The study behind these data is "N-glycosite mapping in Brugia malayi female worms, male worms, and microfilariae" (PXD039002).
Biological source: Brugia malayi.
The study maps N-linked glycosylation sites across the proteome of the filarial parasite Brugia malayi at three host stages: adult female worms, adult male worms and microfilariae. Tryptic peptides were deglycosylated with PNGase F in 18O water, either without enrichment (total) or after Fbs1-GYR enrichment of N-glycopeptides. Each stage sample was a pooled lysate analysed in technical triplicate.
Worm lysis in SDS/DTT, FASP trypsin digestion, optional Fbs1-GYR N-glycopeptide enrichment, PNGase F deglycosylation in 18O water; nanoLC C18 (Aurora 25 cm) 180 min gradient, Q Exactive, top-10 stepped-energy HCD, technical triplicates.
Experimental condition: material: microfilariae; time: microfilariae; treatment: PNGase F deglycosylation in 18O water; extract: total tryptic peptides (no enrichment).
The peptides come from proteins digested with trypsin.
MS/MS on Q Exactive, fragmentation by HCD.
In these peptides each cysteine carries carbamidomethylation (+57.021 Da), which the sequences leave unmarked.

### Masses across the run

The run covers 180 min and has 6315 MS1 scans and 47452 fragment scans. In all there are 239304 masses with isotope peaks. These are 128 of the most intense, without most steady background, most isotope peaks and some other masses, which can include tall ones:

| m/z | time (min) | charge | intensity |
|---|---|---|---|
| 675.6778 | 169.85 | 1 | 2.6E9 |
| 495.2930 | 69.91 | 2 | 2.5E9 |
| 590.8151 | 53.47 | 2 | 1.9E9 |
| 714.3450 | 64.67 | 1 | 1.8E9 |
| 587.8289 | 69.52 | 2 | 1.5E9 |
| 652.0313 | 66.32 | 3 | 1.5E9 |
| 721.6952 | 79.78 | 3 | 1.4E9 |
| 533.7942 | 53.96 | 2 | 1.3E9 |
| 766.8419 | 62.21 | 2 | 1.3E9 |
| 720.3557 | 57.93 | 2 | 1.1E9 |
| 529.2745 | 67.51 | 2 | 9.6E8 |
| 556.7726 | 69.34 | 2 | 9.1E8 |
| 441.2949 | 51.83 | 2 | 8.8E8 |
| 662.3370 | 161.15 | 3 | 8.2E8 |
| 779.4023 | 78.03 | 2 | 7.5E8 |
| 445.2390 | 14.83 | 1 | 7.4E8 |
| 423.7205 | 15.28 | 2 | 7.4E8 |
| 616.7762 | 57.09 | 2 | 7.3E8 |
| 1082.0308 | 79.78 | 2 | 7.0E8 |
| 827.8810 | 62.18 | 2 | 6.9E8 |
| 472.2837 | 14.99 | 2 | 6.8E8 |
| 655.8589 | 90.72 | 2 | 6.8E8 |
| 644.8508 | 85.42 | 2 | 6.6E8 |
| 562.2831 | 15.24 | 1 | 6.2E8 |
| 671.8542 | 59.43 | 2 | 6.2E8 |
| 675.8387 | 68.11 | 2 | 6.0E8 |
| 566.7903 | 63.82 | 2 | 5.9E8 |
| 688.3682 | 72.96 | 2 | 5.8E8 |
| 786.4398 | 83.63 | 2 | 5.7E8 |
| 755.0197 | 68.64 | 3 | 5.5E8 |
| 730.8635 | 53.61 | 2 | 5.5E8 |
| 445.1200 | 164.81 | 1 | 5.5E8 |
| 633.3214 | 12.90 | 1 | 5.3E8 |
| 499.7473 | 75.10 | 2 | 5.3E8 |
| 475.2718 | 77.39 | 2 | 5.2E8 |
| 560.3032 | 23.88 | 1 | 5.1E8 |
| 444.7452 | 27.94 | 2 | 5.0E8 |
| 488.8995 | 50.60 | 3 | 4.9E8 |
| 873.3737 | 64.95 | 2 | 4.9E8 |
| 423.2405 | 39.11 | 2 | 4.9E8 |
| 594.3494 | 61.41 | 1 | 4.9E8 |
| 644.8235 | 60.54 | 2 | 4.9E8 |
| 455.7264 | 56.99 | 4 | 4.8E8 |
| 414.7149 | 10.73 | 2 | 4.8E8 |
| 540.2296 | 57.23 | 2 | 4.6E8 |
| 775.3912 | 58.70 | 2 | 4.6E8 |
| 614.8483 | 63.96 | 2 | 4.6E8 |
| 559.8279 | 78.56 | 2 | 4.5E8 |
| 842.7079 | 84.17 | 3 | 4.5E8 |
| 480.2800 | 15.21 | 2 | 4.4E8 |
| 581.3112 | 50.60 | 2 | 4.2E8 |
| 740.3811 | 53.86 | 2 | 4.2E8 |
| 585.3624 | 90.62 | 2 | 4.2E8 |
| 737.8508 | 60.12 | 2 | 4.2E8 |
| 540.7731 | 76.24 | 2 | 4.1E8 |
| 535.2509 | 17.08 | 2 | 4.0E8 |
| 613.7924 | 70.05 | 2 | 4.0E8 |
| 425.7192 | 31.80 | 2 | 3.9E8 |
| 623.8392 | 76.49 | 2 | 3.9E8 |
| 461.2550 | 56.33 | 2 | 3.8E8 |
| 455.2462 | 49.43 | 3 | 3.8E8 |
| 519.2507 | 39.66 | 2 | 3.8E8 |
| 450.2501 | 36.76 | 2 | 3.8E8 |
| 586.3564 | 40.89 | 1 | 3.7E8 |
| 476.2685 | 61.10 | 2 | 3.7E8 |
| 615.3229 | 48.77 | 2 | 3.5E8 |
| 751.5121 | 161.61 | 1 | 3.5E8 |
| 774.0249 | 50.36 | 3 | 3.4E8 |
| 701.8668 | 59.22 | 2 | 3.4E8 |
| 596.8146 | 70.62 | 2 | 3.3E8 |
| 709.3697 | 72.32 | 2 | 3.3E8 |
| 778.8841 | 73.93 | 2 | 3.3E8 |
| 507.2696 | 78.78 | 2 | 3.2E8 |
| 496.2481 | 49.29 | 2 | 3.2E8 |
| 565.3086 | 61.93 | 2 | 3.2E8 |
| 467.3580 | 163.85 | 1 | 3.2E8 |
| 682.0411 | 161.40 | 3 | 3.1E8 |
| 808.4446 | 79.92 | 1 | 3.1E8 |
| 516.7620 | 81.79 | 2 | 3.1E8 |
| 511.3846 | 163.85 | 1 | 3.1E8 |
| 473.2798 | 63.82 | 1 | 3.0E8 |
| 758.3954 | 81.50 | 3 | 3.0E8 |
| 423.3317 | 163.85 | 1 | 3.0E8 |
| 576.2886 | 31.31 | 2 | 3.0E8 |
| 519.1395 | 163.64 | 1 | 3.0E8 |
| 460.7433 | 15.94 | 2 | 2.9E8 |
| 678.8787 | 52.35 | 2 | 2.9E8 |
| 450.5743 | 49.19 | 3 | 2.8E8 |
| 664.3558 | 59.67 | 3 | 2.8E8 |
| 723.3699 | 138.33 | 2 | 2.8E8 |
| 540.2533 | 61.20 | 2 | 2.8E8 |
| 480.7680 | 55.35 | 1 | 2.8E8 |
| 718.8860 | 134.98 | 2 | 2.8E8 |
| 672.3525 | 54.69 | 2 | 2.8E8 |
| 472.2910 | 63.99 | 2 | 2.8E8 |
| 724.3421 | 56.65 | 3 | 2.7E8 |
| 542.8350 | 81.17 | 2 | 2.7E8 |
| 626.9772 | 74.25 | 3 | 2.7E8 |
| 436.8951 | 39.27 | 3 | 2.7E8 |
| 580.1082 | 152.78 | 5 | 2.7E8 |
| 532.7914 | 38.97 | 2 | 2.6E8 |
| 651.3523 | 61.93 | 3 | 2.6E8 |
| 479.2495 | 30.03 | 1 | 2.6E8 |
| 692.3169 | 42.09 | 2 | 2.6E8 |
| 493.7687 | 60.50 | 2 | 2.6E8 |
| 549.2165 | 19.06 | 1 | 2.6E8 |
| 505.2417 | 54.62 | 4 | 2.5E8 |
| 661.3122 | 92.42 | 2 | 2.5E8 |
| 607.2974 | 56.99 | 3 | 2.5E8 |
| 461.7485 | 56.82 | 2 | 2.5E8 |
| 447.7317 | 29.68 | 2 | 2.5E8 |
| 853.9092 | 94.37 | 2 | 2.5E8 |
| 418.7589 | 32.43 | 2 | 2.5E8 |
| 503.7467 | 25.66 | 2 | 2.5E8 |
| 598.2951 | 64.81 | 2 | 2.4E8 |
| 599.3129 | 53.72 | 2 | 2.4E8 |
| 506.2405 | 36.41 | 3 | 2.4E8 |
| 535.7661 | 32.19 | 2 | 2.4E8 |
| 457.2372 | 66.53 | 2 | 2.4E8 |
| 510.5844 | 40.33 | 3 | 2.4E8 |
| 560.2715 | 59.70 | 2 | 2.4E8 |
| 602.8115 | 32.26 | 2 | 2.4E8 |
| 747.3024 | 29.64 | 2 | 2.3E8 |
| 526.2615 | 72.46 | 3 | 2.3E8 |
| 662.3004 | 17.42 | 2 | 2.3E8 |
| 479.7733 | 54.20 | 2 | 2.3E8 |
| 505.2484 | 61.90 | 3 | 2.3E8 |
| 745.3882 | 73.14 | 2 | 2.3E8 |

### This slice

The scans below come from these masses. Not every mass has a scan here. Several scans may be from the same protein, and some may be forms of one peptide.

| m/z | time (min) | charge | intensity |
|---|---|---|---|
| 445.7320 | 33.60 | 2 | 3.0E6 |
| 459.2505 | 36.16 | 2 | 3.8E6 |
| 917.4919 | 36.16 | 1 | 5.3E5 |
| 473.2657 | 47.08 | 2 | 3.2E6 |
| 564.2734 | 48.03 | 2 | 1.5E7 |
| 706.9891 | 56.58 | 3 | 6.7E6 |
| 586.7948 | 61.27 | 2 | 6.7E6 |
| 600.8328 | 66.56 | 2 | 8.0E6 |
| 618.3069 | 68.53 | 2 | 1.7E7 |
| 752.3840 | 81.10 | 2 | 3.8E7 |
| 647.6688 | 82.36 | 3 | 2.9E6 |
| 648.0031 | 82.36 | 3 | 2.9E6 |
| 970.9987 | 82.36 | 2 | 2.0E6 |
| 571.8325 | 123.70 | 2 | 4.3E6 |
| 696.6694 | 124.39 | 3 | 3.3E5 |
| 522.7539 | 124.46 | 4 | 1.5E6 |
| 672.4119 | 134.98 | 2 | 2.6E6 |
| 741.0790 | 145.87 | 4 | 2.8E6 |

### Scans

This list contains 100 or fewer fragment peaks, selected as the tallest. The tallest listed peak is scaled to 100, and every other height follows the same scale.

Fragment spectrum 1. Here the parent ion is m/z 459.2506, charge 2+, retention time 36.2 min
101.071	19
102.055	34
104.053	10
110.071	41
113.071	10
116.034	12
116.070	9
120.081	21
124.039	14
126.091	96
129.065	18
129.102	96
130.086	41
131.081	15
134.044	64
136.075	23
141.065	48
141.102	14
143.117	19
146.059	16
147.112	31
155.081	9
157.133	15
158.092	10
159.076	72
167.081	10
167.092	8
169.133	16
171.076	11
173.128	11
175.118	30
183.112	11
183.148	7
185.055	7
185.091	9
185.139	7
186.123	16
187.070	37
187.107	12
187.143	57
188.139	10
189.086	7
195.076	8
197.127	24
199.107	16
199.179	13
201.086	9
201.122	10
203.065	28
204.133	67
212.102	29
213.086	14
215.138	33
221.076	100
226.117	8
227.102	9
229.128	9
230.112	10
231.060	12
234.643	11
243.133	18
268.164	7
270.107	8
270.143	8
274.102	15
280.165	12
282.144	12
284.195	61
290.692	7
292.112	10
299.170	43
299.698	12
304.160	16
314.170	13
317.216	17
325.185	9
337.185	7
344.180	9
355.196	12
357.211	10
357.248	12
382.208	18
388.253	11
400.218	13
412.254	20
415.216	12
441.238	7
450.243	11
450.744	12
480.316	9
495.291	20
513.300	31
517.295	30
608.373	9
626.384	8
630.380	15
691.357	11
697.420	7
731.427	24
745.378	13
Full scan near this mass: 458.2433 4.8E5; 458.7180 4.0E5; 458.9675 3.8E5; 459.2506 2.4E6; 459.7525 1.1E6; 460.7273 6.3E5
Annotation: 102.055 -> immonium E | 129.102 -> y1-H2O | 130.086 -> y1-NH3 | 147.112 -> y1 | 159.076 -> a2 | 186.123 -> y2-H2O | 187.070 -> b2 | 187.107 -> y2-NH3 | 204.133 -> y2 | 270.107 -> b3-H2O | 317.216 -> y3 | 357.211 -> y7-H2O 2+ | 388.253 -> y4 | 450.243 -> parent-H2O 2+ | 450.744 -> parent-H2O 2+ isotope | 517.295 -> y5 | 630.380 -> y6 | 731.427 -> y7
Candidate: GETLEAIGK - 98%
From: 2Fe-2S ferredoxin-type domain-containing protein (Bm1049, A8QGS7)

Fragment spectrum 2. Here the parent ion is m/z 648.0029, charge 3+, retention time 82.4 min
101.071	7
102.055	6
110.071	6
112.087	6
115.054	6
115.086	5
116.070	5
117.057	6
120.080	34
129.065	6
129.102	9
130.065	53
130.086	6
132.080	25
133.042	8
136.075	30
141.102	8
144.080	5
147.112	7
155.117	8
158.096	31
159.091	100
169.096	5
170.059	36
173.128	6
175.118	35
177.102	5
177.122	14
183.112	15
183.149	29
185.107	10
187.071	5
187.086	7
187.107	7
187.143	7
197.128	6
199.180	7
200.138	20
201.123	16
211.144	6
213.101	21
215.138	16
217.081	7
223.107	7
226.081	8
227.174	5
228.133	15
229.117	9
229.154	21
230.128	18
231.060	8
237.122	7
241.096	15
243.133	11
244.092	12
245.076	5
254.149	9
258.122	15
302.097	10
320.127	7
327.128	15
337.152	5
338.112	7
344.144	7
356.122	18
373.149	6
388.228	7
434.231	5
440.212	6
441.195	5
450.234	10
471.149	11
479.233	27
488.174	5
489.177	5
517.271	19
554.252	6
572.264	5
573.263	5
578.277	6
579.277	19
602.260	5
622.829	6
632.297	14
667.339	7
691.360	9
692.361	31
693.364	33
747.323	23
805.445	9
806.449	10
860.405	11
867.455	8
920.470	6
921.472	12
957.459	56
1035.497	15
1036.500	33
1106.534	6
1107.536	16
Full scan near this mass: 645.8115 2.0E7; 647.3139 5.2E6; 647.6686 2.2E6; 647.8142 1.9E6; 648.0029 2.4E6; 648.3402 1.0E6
Annotation: 102.055 -> immonium E | 112.087 -> immonium R-NH3 | 175.118 -> y1 | 200.138 -> a2 | 228.133 -> b2 | 388.228 -> y3 | 479.233 -> y8 2+ | 517.271 -> y4 | 554.252 -> b5-H2O | 572.264 -> b5 | 573.263 -> b5 isotope | 632.297 -> y5 | 667.339 -> b6-H2O | 747.323 -> y6 | 860.405 -> y7 | 867.455 -> b8-H2O | 957.459 -> y8
Candidate: NLNETIVTVPIDDENVR isolated at M+1 - 99%
From: Bm12780 (Bm12780, A0A0K0IVR6)

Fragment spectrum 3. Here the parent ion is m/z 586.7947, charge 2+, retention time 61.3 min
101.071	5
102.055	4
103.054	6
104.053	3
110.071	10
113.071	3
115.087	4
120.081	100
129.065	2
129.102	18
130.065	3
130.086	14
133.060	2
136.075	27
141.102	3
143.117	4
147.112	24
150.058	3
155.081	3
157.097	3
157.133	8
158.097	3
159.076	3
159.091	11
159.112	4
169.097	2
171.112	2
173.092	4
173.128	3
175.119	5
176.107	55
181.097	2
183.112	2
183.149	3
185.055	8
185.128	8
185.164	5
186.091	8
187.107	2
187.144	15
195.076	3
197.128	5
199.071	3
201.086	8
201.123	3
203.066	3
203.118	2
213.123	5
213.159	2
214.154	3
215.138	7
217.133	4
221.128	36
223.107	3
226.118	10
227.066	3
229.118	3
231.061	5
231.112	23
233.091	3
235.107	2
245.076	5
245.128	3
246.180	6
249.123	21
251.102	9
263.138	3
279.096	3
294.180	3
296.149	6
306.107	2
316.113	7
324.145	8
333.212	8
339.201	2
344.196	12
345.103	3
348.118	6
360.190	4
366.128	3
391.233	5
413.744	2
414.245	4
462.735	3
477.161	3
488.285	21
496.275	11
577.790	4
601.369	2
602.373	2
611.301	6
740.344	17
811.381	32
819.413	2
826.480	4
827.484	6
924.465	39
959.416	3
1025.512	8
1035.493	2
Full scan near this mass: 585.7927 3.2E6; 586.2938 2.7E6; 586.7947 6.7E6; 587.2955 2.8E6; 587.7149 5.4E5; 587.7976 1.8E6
Annotation: 102.055 -> immonium E | 120.081 -> immonium F | 129.102 -> y1-H2O | 130.086 -> y1-NH3 | 136.075 -> immonium Y | 147.112 -> y1 | 157.133 -> int(LA-CO) | 159.112 -> int(SV-CO) | 169.097 -> int(SV-H2O) | 173.092 -> int(AE-CO) | 185.128 -> int(LA) | 187.107 -> int(SV) | 187.144 -> int(TL-CO) | 197.128 -> int(TL-H2O) | 201.086 -> int(AE) | 215.138 -> int(TL) | 221.128 -> a2 | 223.107 -> int(YS-CO) | 227.066 -> int(ED-H2O) | 231.112 -> b2-H2O | 233.091 -> int(YS-H2O) | 245.076 -> int(ED) | 246.180 -> y2 | 249.123 -> b2 | 251.102 -> int(YS) | 279.096 -> int(DY) | 316.113 -> int(AED) | 333.212 -> y3 | 344.196 -> b3-H2O | 348.118 -> int(DYS-H2O) | 366.128 -> int(DYS) | 462.735 -> y8 2+ | 496.275 -> y4 | 577.790 -> parent-H2O 2+ | 611.301 -> y5 | 740.344 -> y6 | 811.381 -> y7 | 924.465 -> y8 | 1025.512 -> y9
Candidate: FTLAEDYSVK - 99%
From: Ubiquitin carboxyl-terminal hydrolase (Bma-usp-5, A0A4E9FFI6)

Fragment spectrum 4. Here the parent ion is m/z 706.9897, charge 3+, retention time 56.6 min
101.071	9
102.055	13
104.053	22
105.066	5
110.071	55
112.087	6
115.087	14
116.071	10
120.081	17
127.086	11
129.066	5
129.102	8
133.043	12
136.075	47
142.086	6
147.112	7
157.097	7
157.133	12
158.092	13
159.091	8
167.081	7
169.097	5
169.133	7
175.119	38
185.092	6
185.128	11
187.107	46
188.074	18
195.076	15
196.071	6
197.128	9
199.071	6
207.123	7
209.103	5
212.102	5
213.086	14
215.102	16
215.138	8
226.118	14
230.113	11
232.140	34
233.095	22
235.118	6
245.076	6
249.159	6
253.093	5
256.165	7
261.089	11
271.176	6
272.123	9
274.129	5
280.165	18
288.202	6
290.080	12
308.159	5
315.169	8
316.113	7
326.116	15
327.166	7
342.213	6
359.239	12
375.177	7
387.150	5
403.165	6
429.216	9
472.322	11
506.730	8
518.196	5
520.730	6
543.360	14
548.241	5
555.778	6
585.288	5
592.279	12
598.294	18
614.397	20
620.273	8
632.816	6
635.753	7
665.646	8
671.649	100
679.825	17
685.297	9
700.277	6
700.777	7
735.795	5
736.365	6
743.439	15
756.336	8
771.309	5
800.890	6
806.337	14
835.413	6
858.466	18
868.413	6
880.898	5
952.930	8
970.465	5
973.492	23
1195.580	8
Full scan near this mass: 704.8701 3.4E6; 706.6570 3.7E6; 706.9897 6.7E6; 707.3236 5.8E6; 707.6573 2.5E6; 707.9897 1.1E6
Annotation: 101.071 -> immonium Q | 102.055 -> immonium E | 110.071 -> immonium H | 112.087 -> immonium R-NH3 | 133.043 -> immonium C(cam) | 136.075 -> immonium Y | 158.092 -> y1-NH3 | 175.119 -> y1 | 187.107 -> a2 | 215.102 -> b2 | 232.140 -> y2 | 272.123 -> b3 | 327.166 -> int(PQT) | 403.165 -> int(CEI) | 548.241 -> y5 | 598.294 -> y11 2+ | 679.825 -> y12 2+ | 685.297 -> y6 | 736.365 -> y13 2+ | 756.336 -> y7 | 800.890 -> y14 2+ | 880.898 -> y15 2+ | 952.930 -> y17 2+ | 970.465 -> y9 | 1195.580 -> y11
Candidate: DVGSCEIYPQTLAHNSN[+0.9840]GR - 90%; DVGSCEIYPQTLAHN[+0.9840]SNGR - 10%
The fragments leave the site open.
From: Beta'-coat protein (Bma-copb-2, A0A0H5SR49)

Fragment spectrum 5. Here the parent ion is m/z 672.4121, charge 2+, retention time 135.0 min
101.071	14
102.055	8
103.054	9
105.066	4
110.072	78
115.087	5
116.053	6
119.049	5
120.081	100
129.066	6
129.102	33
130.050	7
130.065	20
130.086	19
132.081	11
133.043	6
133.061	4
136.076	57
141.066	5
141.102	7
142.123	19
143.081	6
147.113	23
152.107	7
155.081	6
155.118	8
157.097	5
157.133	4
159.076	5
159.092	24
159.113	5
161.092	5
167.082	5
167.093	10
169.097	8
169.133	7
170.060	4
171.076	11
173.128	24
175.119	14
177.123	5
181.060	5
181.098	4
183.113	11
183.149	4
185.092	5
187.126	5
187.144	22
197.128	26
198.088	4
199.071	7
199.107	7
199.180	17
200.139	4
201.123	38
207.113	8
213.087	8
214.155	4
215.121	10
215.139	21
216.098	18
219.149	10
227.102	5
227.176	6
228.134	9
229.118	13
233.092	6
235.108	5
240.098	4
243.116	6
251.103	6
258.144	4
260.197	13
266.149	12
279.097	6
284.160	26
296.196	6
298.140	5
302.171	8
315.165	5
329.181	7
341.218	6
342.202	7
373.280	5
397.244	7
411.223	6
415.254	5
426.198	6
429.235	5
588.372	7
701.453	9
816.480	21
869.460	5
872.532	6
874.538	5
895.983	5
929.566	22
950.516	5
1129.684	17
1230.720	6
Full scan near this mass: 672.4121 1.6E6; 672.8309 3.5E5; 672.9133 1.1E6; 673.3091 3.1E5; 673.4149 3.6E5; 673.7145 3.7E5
Annotation: 101.071 -> immonium Q | 129.102 -> y1-H2O | 130.086 -> y1-NH3 | 147.113 -> y1 | 187.144 -> a2 | 197.128 -> b2-H2O | 215.139 -> b2 | 260.197 -> y2 | 284.160 -> b3-H2O | 302.171 -> b3 | 329.181 -> int(LSQ) | 342.202 -> int(LID) | 373.280 -> y3 | 397.244 -> b4-H2O | 415.254 -> b4 | 429.235 -> int(SLID) | 588.372 -> y5 | 701.453 -> y6 | 816.480 -> y7 | 929.566 -> y8 | 1129.684 -> y10 | 1230.720 -> y11
Candidate: ITSLIDLSQLLK - 99%
From: Bm12780 (Bm12780, A0A0K0IVR6)

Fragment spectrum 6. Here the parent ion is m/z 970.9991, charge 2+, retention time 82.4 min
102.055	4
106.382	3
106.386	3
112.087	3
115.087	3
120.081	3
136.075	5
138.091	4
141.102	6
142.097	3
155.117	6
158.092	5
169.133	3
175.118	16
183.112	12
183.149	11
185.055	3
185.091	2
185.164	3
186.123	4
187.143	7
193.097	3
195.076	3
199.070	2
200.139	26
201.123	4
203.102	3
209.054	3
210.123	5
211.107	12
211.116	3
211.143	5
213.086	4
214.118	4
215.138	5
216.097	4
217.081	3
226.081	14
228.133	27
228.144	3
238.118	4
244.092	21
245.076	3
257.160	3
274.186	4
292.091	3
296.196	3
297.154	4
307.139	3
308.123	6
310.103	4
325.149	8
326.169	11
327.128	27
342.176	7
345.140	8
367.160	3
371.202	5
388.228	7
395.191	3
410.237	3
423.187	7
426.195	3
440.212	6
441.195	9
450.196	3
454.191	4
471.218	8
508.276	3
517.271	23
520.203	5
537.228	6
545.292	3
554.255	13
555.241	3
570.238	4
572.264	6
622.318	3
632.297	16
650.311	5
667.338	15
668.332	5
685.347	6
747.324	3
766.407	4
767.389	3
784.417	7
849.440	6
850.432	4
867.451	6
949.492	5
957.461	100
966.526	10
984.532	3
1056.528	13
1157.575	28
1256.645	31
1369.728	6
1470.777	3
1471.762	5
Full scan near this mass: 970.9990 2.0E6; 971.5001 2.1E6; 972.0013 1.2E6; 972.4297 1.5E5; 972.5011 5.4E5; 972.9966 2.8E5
Annotation: 102.055 -> immonium E | 112.087 -> immonium R-NH3 | 158.092 -> y1-NH3 | 175.118 -> y1 | 183.112 -> int(VT-H2O) | 183.149 -> int(PI-CO) | 186.123 -> int(NV-CO) | 187.143 -> int(TI-CO) | 200.139 -> a2 | 201.123 -> int(VT) | 210.123 -> b2-H2O | 211.107 -> b2-NH3 | 211.143 -> int(PI) | 214.118 -> int(NV) | 215.138 -> int(TI) | 216.097 -> int(NE-CO) | 217.081 -> int(DE-CO) | 226.081 -> int(NE-H2O) | 228.133 -> b2 | 244.092 -> int(NE) | 245.076 -> int(DE) | 257.160 -> y2-NH3 | 274.186 -> y2 | 325.149 -> b3-NH3 | 326.169 -> int(PID) | 327.128 -> int(NET-H2O) | 342.176 -> b3 | 345.140 -> int(NET) | 371.202 -> y3-NH3 | 388.228 -> y3 | 441.195 -> int(PIDD) | 454.191 -> b4-NH3 | 471.218 -> b4 | 517.271 -> y4 | 554.255 -> b5-H2O | 555.241 -> b5-NH3 | 570.238 -> int(PIDDE) | 572.264 -> b5 | 632.297 -> y5 | 667.338 -> b6-H2O | 685.347 -> b6 | 747.324 -> y6 | 766.407 -> b7-H2O | 767.389 -> b7-NH3 | 784.417 -> b7 | 867.451 -> b8-H2O | 957.461 -> y8 | 966.526 -> b9-H2O | 984.532 -> b9 | 1056.528 -> y9 | 1157.575 -> y10 | 1256.645 -> y11 | 1369.728 -> y12 | 1470.777 -> y13
Candidate: NLNETIVTVPIDDENVR - 99%
From: Bm12780 (Bm12780, A0A0K0IVR6)

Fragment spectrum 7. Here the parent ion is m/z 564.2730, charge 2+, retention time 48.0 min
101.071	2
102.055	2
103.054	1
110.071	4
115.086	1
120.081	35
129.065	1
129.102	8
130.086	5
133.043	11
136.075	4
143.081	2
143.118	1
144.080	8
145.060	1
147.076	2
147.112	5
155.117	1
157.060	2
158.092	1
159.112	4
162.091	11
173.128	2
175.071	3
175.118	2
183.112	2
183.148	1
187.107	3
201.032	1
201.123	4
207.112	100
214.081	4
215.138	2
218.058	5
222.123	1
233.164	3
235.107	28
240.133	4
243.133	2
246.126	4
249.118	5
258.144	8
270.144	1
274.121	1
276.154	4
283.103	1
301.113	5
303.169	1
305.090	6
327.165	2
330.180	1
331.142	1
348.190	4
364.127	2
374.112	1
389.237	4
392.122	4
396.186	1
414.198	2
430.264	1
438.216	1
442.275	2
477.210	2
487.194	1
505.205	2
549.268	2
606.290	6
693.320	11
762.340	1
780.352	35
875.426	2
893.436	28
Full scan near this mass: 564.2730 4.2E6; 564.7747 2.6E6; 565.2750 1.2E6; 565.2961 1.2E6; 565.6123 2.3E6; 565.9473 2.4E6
Annotation: 102.055 -> immonium E | 120.081 -> immonium F | 129.102 -> y1-H2O | 130.086 -> y1-NH3 | 133.043 -> immonium C(cam) | 145.060 -> int(SG) | 147.076 -> int(SS-CO) | 147.112 -> y1 | 157.060 -> int(SS-H2O) | 173.128 -> int(LS-CO) | 175.071 -> int(SS) | 183.112 -> int(LS-H2O) | 201.123 -> int(LS) | 207.112 -> a2 | 215.138 -> int(IE-CO) | 218.058 -> int(GC) | 235.107 -> b2 | 243.133 -> int(IE) | 246.126 -> int(CI-CO) | 258.144 -> y2-H2O | 274.121 -> int(CI) | 276.154 -> y2 | 305.090 -> int(SGC) | 330.180 -> b3-H2O | 331.142 -> int(GCI) | 348.190 -> b3 | 389.237 -> y3 | 392.122 -> int(SSGC) | 438.216 -> y8-H2O 2+ | 549.268 -> y4 | 606.290 -> y5 | 693.320 -> y6 | 762.340 -> y7-H2O | 780.352 -> y7 | 875.426 -> y8-H2O | 893.436 -> y8
Candidate: SFLSSGCIEK - 99%
From: BMA-PCP-5 (bma-pcp-5, A0A0K0JST5)

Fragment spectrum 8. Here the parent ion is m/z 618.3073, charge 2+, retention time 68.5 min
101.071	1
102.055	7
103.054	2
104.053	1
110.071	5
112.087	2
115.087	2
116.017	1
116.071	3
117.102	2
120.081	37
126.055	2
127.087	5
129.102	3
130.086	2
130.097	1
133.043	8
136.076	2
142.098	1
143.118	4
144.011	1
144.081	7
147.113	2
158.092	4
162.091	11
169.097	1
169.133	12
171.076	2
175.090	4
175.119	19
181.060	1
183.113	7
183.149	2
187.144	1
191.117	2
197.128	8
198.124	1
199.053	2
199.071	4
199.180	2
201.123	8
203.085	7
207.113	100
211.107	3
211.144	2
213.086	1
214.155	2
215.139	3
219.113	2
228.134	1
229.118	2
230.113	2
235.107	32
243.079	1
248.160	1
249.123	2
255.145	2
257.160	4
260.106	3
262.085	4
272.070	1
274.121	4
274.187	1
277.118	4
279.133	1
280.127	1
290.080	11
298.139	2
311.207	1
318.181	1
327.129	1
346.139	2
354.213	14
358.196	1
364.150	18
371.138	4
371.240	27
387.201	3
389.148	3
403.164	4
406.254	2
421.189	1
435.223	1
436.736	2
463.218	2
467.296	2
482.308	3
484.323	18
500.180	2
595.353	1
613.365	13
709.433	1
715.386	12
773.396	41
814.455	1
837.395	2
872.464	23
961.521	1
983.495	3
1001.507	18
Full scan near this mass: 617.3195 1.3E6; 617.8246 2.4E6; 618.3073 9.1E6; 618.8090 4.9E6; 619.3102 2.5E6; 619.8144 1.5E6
Annotation: 102.055 -> immonium E | 112.087 -> immonium R-NH3 | 120.081 -> immonium F | 133.043 -> immonium C(cam) | 158.092 -> y1-NH3 | 169.133 -> int(PV-CO) | 175.119 -> y1 | 183.149 -> int(LP-CO) | 197.128 -> int(PV) | 201.123 -> int(EV-CO) | 207.113 -> a2 | 211.107 -> int(EV-H2O) | 211.144 -> int(LP) | 229.118 -> int(EV) | 235.107 -> b2 | 249.123 -> int(FE-CO) | 257.160 -> y2-NH3 | 260.106 -> int(VC) | 262.085 -> int(CE-CO) | 272.070 -> int(CE-H2O) | 274.187 -> y2 | 277.118 -> int(FE) | 290.080 -> int(CE) | 346.139 -> b3-H2O | 354.213 -> y3-NH3 | 364.150 -> b3 | 371.138 -> int(EVC-H2O) | 371.240 -> y3 | 387.201 -> y6 2+ | 389.148 -> int(EVC) | 403.164 -> int(CEL) | 435.223 -> a4 | 436.736 -> y7 2+ | 463.218 -> b4 | 467.296 -> y4-NH3 | 484.323 -> y4 | 595.353 -> y5-H2O | 613.365 -> y5 | 773.396 -> y6 | 872.464 -> y7 | 983.495 -> y8-H2O | 1001.507 -> y8
Candidate: SFEVCELPVR - 99%
From: Beta'-coat protein (Bma-copb-2, A0A0H5SR49)

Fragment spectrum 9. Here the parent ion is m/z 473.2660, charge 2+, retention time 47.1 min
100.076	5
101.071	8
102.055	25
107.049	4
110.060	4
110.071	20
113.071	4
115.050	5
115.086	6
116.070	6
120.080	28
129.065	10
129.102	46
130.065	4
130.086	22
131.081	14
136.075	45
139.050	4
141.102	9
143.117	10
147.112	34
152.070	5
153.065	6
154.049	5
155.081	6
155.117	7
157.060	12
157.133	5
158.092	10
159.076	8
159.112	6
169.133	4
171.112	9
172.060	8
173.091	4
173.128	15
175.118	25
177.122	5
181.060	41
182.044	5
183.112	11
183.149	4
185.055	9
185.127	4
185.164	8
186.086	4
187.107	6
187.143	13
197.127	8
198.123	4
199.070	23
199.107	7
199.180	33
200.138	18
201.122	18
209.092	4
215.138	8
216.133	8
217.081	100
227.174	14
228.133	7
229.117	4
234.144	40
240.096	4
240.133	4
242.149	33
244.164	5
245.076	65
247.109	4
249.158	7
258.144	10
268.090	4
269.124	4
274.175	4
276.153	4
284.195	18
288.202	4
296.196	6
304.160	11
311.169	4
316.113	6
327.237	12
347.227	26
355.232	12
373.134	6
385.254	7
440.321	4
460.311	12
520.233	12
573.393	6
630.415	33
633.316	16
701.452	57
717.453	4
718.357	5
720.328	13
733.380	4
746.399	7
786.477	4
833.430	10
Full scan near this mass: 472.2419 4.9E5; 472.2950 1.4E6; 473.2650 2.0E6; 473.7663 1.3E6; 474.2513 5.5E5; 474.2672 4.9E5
Annotation: 102.055 -> immonium E | 129.102 -> y1-H2O | 130.086 -> y1-NH3 | 147.112 -> y1 | 216.133 -> y2-H2O | 217.081 -> a2 | 234.144 -> y2 | 242.149 -> int(AGL) | 245.076 -> b2 | 284.195 -> int(GLI) | 316.113 -> b3 | 347.227 -> y3 | 355.232 -> int(AGLI) | 373.134 -> b4 | 460.311 -> y4 | 573.393 -> y5 | 630.415 -> y6 | 701.452 -> y7
Candidate: DEAGLIISK - 99%
From: Bm12780 (Bm12780, A0A0K0IVR6)

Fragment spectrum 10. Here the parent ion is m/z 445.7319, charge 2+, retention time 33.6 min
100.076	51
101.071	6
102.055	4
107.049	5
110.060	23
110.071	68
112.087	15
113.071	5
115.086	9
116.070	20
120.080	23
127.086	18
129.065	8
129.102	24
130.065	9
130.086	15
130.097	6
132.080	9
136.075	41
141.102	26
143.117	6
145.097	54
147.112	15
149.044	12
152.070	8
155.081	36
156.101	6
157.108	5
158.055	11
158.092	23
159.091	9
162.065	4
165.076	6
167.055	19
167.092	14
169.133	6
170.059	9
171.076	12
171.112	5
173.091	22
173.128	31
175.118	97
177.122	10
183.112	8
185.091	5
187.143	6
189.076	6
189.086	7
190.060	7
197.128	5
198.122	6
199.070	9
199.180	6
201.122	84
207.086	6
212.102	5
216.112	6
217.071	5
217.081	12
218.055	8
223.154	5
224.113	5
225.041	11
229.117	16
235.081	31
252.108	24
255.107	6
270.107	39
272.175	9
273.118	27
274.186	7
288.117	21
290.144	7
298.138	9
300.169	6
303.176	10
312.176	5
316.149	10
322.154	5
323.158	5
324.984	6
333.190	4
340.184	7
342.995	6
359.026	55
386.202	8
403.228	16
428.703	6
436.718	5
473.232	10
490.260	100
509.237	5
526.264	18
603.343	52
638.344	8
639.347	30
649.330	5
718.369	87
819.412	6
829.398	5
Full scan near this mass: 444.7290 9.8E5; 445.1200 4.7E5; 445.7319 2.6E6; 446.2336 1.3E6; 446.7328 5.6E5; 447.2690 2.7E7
Annotation: 112.087 -> immonium R-NH3 | 145.097 -> a2 | 155.081 -> b2-H2O | 157.108 -> y1-H2O | 158.092 -> y1-NH3 | 173.091 -> b2 | 175.118 -> y1 | 270.107 -> b3-H2O | 273.118 -> y2-NH3 | 288.117 -> b3 | 290.144 -> y2 | 298.138 -> int(DIS-H2O) | 316.149 -> int(DIS) | 386.202 -> y3-NH3 | 403.228 -> y3 | 473.232 -> y4-NH3 | 490.260 -> y4 | 603.343 -> y5 | 718.369 -> y6 | 819.412 -> y7
Candidate: ATDISLDR - 99%
From: Bm4025 (Bm4025, A0A0K0JCV4)

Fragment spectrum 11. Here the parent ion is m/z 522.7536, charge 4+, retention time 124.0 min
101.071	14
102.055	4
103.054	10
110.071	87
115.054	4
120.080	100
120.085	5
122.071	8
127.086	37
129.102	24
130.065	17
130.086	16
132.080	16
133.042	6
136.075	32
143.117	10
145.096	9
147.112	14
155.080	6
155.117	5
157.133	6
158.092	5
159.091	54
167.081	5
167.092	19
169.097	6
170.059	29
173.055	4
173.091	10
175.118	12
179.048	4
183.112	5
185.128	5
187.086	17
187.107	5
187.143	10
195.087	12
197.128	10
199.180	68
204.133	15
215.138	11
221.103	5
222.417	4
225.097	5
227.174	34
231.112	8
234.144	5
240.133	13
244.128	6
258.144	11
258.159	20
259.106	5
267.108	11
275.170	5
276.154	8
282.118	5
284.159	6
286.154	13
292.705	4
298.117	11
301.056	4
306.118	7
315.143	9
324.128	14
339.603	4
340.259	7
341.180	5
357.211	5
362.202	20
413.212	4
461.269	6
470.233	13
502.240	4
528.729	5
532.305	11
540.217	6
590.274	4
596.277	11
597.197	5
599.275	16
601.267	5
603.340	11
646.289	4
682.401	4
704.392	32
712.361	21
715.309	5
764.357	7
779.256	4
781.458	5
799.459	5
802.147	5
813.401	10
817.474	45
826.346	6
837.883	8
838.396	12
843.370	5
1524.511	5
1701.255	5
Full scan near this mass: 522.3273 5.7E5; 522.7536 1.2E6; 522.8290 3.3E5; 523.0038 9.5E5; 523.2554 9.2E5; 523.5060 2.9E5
Annotation: 101.071 -> immonium Q | 102.055 -> immonium E | 110.071 -> immonium H | 120.080 -> immonium F | 129.102 -> y1-H2O | 130.086 -> y1-NH3 | 147.112 -> y1 | 159.091 -> immonium W | 258.144 -> y2-H2O | 258.159 -> a2 | 276.154 -> y2 | 282.118 -> int(GSH) | 286.154 -> b2 | 306.118 -> int(EGH-H2O) | 324.128 -> int(EGH) | 413.212 -> y3 | 470.233 -> y4 | 599.275 -> y5 | 601.267 -> b5-NH3 | 712.361 -> y6 | 764.357 -> y14 2+ | 813.401 -> y7 | 838.396 -> b15 2+
Candidate: VWQFGSHTANFTLEGHEK - 98%
From: Beta'-coat protein (Bma-copb-2, A0A0H5SR49)

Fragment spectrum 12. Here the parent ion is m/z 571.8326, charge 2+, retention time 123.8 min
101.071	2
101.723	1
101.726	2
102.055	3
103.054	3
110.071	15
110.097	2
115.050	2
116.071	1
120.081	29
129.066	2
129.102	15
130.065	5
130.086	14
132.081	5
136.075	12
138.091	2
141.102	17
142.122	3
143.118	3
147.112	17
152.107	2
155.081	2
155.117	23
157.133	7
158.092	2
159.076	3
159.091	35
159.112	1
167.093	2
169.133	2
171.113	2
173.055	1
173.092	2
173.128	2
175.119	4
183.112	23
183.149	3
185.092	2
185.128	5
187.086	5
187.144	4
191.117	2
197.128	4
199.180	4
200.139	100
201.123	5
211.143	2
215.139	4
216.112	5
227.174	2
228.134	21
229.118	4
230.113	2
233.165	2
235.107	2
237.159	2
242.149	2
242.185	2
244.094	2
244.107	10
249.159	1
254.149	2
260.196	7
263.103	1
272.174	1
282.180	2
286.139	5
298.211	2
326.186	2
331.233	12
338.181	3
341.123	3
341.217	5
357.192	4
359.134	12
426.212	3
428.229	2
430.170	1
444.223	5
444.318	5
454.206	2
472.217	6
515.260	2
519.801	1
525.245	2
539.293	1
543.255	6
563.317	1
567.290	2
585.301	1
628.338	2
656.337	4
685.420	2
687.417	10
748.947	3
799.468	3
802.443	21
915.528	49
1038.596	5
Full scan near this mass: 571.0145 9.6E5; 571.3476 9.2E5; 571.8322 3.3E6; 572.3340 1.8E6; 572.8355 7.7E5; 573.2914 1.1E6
Annotation: 129.102 -> y1-H2O | 130.086 -> y1-NH3 | 147.112 -> y1 | 157.133 -> int(IA-CO) | 159.091 -> immonium W | 173.055 -> int(DG) | 185.128 -> int(IA) | 199.180 -> int(IL-CO) | 200.139 -> a2 | 201.123 -> int(LD-CO) | 216.112 -> int(GW-CO) | 227.174 -> int(IL) | 228.134 -> b2 | 229.118 -> int(LD) | 242.185 -> y2-H2O | 244.107 -> int(GW) | 260.196 -> y2 | 286.139 -> int(LDG) | 298.211 -> int(IAL) | 331.233 -> y3 | 341.217 -> b3 | 357.192 -> int(GWI) | 359.134 -> int(DGW) | 428.229 -> int(GWIA) | 444.318 -> y4 | 472.217 -> int(LDGW) | 563.317 -> parent-NH3 2+ | 687.417 -> y6 | 802.443 -> y7 | 915.528 -> y8
Candidate: NILDGWIALK - 99%
From: BMA-PCP-5 (bma-pcp-5, A0A0K0JST5)

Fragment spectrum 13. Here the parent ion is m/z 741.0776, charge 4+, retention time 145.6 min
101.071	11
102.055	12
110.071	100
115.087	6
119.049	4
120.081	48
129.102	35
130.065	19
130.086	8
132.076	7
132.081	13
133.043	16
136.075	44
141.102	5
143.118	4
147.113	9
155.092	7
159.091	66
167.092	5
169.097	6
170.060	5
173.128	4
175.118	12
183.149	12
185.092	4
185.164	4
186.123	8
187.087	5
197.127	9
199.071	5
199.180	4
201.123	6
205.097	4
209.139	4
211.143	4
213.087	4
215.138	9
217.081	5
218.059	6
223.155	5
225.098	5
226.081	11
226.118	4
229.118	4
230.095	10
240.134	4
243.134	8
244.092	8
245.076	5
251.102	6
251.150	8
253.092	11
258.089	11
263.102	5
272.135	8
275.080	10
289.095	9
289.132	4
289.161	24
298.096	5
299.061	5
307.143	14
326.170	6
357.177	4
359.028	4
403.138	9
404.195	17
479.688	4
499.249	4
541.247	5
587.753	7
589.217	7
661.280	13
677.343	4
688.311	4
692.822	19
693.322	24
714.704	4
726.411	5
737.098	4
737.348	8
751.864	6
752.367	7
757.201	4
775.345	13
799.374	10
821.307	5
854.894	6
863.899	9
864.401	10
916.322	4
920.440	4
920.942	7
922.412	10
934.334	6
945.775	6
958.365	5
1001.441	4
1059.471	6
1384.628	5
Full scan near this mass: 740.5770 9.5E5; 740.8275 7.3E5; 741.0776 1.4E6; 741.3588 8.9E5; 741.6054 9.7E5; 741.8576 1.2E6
Annotation: 101.071 -> immonium Q | 102.055 -> immonium E | 110.071 -> immonium H | 120.081 -> immonium F | 133.043 -> immonium C(cam) | 159.091 -> immonium W | 175.118 -> y1 | 183.149 -> int(PI-CO) | 197.127 -> int(VP) | 199.071 -> int(SE-H2O) | 201.123 -> int(ID-CO) | 211.143 -> int(PI) | 215.138 -> int(LE-CO) | 217.081 -> int(SE) | 225.098 -> int(DH-CO) | 226.081 -> int(EN-H2O) | 229.118 -> int(ID) | 243.134 -> int(LE) | 244.092 -> int(EN) | 253.092 -> int(DH) | 272.135 -> y2-NH3 | 275.080 -> b2 | 289.095 -> int(CQ) | 289.161 -> y2 | 326.170 -> int(PID) | 357.177 -> int(LEN) | 403.138 -> b3 | 541.247 -> y4 | 587.753 -> y9 2+ | 589.217 -> b4 | 688.311 -> y5 | 692.822 -> y11 2+ | 693.322 -> y11 2+ isotope | 775.345 -> y6 | 799.374 -> y13 2+ | 854.894 -> y14-H2O 2+ | 863.899 -> y14 2+ | 864.401 -> y14 2+ isotope | 916.322 -> b7-H2O | 920.440 -> y15 2+ | 920.942 -> y15 2+ isotope | 922.412 -> y7 | 934.334 -> b7 | 1059.471 -> y8 | 1384.628 -> y11
Candidate: NCQWSEEWLENVPIDHFSFHDNR isolated at M+2 - 99%
From: BMA-PCP-5 (bma-pcp-5, A0A0K0JST5)

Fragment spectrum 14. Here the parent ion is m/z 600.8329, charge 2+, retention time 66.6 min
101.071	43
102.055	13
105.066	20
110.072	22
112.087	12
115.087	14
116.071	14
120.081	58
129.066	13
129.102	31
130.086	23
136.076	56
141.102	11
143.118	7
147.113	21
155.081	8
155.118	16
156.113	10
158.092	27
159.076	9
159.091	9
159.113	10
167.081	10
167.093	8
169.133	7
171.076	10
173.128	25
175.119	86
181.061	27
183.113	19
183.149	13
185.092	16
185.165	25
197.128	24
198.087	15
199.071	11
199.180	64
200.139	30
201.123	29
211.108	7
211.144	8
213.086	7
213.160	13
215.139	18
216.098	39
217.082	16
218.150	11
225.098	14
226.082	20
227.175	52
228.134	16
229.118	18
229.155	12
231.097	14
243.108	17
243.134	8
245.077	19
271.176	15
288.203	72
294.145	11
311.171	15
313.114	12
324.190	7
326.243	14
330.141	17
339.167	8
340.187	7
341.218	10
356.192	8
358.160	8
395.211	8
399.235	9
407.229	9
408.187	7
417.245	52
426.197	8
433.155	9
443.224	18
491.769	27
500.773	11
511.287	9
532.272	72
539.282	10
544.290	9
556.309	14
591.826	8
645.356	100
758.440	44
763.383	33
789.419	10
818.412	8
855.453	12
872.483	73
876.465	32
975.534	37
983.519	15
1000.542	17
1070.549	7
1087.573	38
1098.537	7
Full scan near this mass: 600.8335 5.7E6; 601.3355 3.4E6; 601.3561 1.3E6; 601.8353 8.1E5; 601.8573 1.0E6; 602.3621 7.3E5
Annotation: 101.071 -> immonium Q | 102.055 -> immonium E | 112.087 -> immonium R-NH3 | 158.092 -> y1-NH3 | 173.128 -> a2 | 175.119 -> y1 | 183.113 -> b2-H2O | 201.123 -> b2 | 271.176 -> y2-NH3 | 288.203 -> y2 | 311.171 -> b3-H2O | 330.141 -> int(SQN) | 341.218 -> int(NLI) | 356.192 -> int(QNL) | 358.160 -> int(IDE) | 399.235 -> y3-H2O | 417.245 -> y3 | 426.197 -> b4-NH3 | 443.224 -> b4 | 491.769 -> y8-H2O 2+ | 500.773 -> y8 2+ | 532.272 -> y4 | 539.282 -> b5-NH3 | 544.290 -> y9 2+ | 556.309 -> b5 | 591.826 -> parent-H2O 2+ | 645.356 -> y5 | 758.440 -> y6 | 855.453 -> y7-NH3 | 872.483 -> y7 | 983.519 -> y8-NH3 | 1000.542 -> y8 | 1070.549 -> y9-NH3 | 1087.573 -> y9
Candidate: ISQNLIDEIR - 99%
From: Bm12780 (Bm12780, A0A0K0IVR6)

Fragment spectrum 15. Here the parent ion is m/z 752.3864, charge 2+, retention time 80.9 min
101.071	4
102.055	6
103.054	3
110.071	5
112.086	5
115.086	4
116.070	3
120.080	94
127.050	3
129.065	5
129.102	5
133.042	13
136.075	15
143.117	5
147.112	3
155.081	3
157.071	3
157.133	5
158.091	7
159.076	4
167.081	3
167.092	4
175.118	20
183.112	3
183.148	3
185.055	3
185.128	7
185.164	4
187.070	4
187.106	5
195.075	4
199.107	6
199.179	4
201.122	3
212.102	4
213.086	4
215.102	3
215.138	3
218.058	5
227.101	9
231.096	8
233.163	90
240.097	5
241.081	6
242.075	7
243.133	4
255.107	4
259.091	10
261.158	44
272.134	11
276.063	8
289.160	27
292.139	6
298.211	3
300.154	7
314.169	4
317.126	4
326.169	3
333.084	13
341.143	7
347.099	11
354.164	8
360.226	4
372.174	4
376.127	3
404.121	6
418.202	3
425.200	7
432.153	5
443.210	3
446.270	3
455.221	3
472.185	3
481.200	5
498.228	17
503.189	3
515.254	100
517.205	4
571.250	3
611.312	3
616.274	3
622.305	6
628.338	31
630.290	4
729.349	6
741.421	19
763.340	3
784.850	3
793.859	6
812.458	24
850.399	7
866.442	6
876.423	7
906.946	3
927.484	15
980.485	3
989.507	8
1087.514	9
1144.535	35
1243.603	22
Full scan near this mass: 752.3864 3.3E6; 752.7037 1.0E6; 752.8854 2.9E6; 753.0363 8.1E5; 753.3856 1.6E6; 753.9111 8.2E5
Annotation: 102.055 -> immonium E | 112.086 -> immonium R-NH3 | 120.080 -> immonium F | 133.042 -> immonium C(cam) | 157.133 -> int(AL-CO) | 158.091 -> y1-NH3 | 159.076 -> int(DA-CO) | 175.118 -> y1 | 185.128 -> int(AL) | 187.070 -> int(DA) | 199.107 -> int(PE-CO) | 218.058 -> int(GC) | 227.101 -> int(PE) | 233.163 -> a2 | 261.158 -> b2 | 272.134 -> y2-NH3 | 276.063 -> int(CD) | 289.160 -> y2 | 298.211 -> int(ALL) | 300.154 -> int(DAL) | 317.126 -> int(VGC) | 333.084 -> int(GCD) | 341.143 -> int(PEN) | 347.099 -> int(CDA) | 360.226 -> b3 | 404.121 -> int(GCDA) | 418.202 -> y3 | 432.153 -> int(VGCD) | 498.228 -> y4-NH3 | 515.254 -> y4 | 611.312 -> y5-NH3 | 622.305 -> y11 2+ | 628.338 -> y5 | 741.421 -> y6 | 763.340 -> b7 | 812.458 -> y7 | 876.423 -> b8 | 927.484 -> y8 | 989.507 -> b9 | 1087.514 -> y9 | 1144.535 -> y10 | 1243.603 -> y11
Candidate: FIVGCDALLPENR - 99%
From: Bm4025 (Bm4025, A0A0K0JCV4)

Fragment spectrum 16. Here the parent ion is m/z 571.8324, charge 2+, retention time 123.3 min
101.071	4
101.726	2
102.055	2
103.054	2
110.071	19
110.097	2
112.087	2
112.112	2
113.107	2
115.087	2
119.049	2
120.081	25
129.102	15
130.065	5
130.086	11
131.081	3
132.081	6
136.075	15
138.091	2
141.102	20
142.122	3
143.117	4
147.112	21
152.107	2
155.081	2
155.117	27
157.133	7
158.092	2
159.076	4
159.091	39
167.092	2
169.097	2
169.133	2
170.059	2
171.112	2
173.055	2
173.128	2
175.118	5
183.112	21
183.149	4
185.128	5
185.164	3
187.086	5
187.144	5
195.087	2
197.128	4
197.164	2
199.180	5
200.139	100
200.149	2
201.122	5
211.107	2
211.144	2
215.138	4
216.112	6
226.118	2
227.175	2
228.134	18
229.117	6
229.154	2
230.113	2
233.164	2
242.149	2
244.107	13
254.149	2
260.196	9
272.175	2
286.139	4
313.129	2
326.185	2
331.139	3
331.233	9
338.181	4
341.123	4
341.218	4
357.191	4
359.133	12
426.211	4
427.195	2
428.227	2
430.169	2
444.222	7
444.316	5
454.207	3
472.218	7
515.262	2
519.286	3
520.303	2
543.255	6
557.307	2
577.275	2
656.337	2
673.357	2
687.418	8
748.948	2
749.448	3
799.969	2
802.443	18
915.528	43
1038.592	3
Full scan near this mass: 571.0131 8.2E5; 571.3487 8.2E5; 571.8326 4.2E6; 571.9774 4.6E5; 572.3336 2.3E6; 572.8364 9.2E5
Same precursor as scan 12. The peaks in common include that scan's b3, y1, y2, y3, y4, y6, y7 and y8.
Annotation: 129.102 -> y1-H2O | 130.086 -> y1-NH3 | 147.112 -> y1 | 157.133 -> int(IA-CO) | 159.091 -> immonium W | 173.055 -> int(DG) | 185.128 -> int(IA) | 199.180 -> int(IL-CO) | 200.139 -> a2 | 201.122 -> int(LD-CO) | 211.107 -> b2-NH3 | 216.112 -> int(GW-CO) | 227.175 -> int(IL) | 228.134 -> b2 | 229.117 -> int(LD) | 244.107 -> int(GW) | 260.196 -> y2 | 286.139 -> int(LDG) | 331.233 -> y3 | 341.218 -> b3 | 357.191 -> int(GWI) | 359.133 -> int(DGW) | 428.227 -> int(GWIA) | 444.316 -> y4 | 472.218 -> int(LDGW) | 687.418 -> y6 | 802.443 -> y7 | 915.528 -> y8
Candidate: NILDGWIALK - 99%
From: BMA-PCP-5 (bma-pcp-5, A0A0K0JST5)

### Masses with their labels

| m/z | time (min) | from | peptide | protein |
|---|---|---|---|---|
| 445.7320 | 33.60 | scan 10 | ATDISLDR | Bm4025 (A0A0K0JCV4) |
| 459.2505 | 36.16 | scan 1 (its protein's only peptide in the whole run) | GETLEAIGK | 2Fe-2S ferredoxin-type domain-containing protein (A8QGS7) (rests on one peptide) |
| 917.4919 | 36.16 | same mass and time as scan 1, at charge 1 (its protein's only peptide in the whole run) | GETLEAIGK | 2Fe-2S ferredoxin-type domain-containing protein (A8QGS7) (rests on one peptide) |
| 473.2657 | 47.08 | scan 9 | DEAGLIISK | Bm12780 (A0A0K0IVR6) |
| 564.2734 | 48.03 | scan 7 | SFLSSGCIEK | bma-pcp-5 |
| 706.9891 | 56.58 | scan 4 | DVGSCEIYPQTLAHNSN[+0.9840]GR (site uncertain) | Bma-copb-2 |
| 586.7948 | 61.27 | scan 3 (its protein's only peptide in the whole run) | FTLAEDYSVK | Bma-usp-5 (rests on one peptide) |
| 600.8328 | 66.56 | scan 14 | ISQNLIDEIR | Bm12780 (A0A0K0IVR6) |
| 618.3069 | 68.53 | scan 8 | SFEVCELPVR | Bma-copb-2 |
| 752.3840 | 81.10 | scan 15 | FIVGCDALLPENR | Bm4025 (A0A0K0JCV4) |
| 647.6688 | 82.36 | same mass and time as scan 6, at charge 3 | NLNETIVTVPIDDENVR | Bm12780 (A0A0K0IVR6) |
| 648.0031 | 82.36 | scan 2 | NLNETIVTVPIDDENVR isolated at M+1 | Bm12780 (A0A0K0IVR6) |
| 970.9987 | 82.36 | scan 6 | NLNETIVTVPIDDENVR | Bm12780 (A0A0K0IVR6) |
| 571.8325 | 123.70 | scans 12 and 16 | NILDGWIALK | bma-pcp-5 |
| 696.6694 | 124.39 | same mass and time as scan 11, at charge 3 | VWQFGSHTANFTLEGHEK | Bma-copb-2 |
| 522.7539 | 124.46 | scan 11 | VWQFGSHTANFTLEGHEK | Bma-copb-2 |
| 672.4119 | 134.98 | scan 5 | ITSLIDLSQLLK | Bm12780 (A0A0K0IVR6) |
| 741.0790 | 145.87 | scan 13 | NCQWSEEWLENVPIDHFSFHDNR isolated at M+2 | bma-pcp-5 |

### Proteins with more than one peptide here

- Scans 2, 5, 6, 9 and 14: 4 peptides of Bm12780 (Bm12780, A0A0K0IVR6). These scans cover residues 38-58, 104-120 and 430-439 of its 522 residues.
- Scans 4, 8 and 11: 3 peptides of Beta'-coat protein (Bma-copb-2, A0A0H5SR49). These scans cover residues 52-61, 169-186 and 350-368 of its 1058 residues.
- Scans 7, 12, 13 and 16: 3 peptides of BMA-PCP-5 (bma-pcp-5, A0A0K0JST5). These scans cover residues 40-62 and 224-243 of its 514 residues.
- Scans 10 and 15: 2 peptides of Bm4025 (Bm4025, A0A0K0JCV4). These scans cover residues 219-231 and 242-249 of its 560 residues.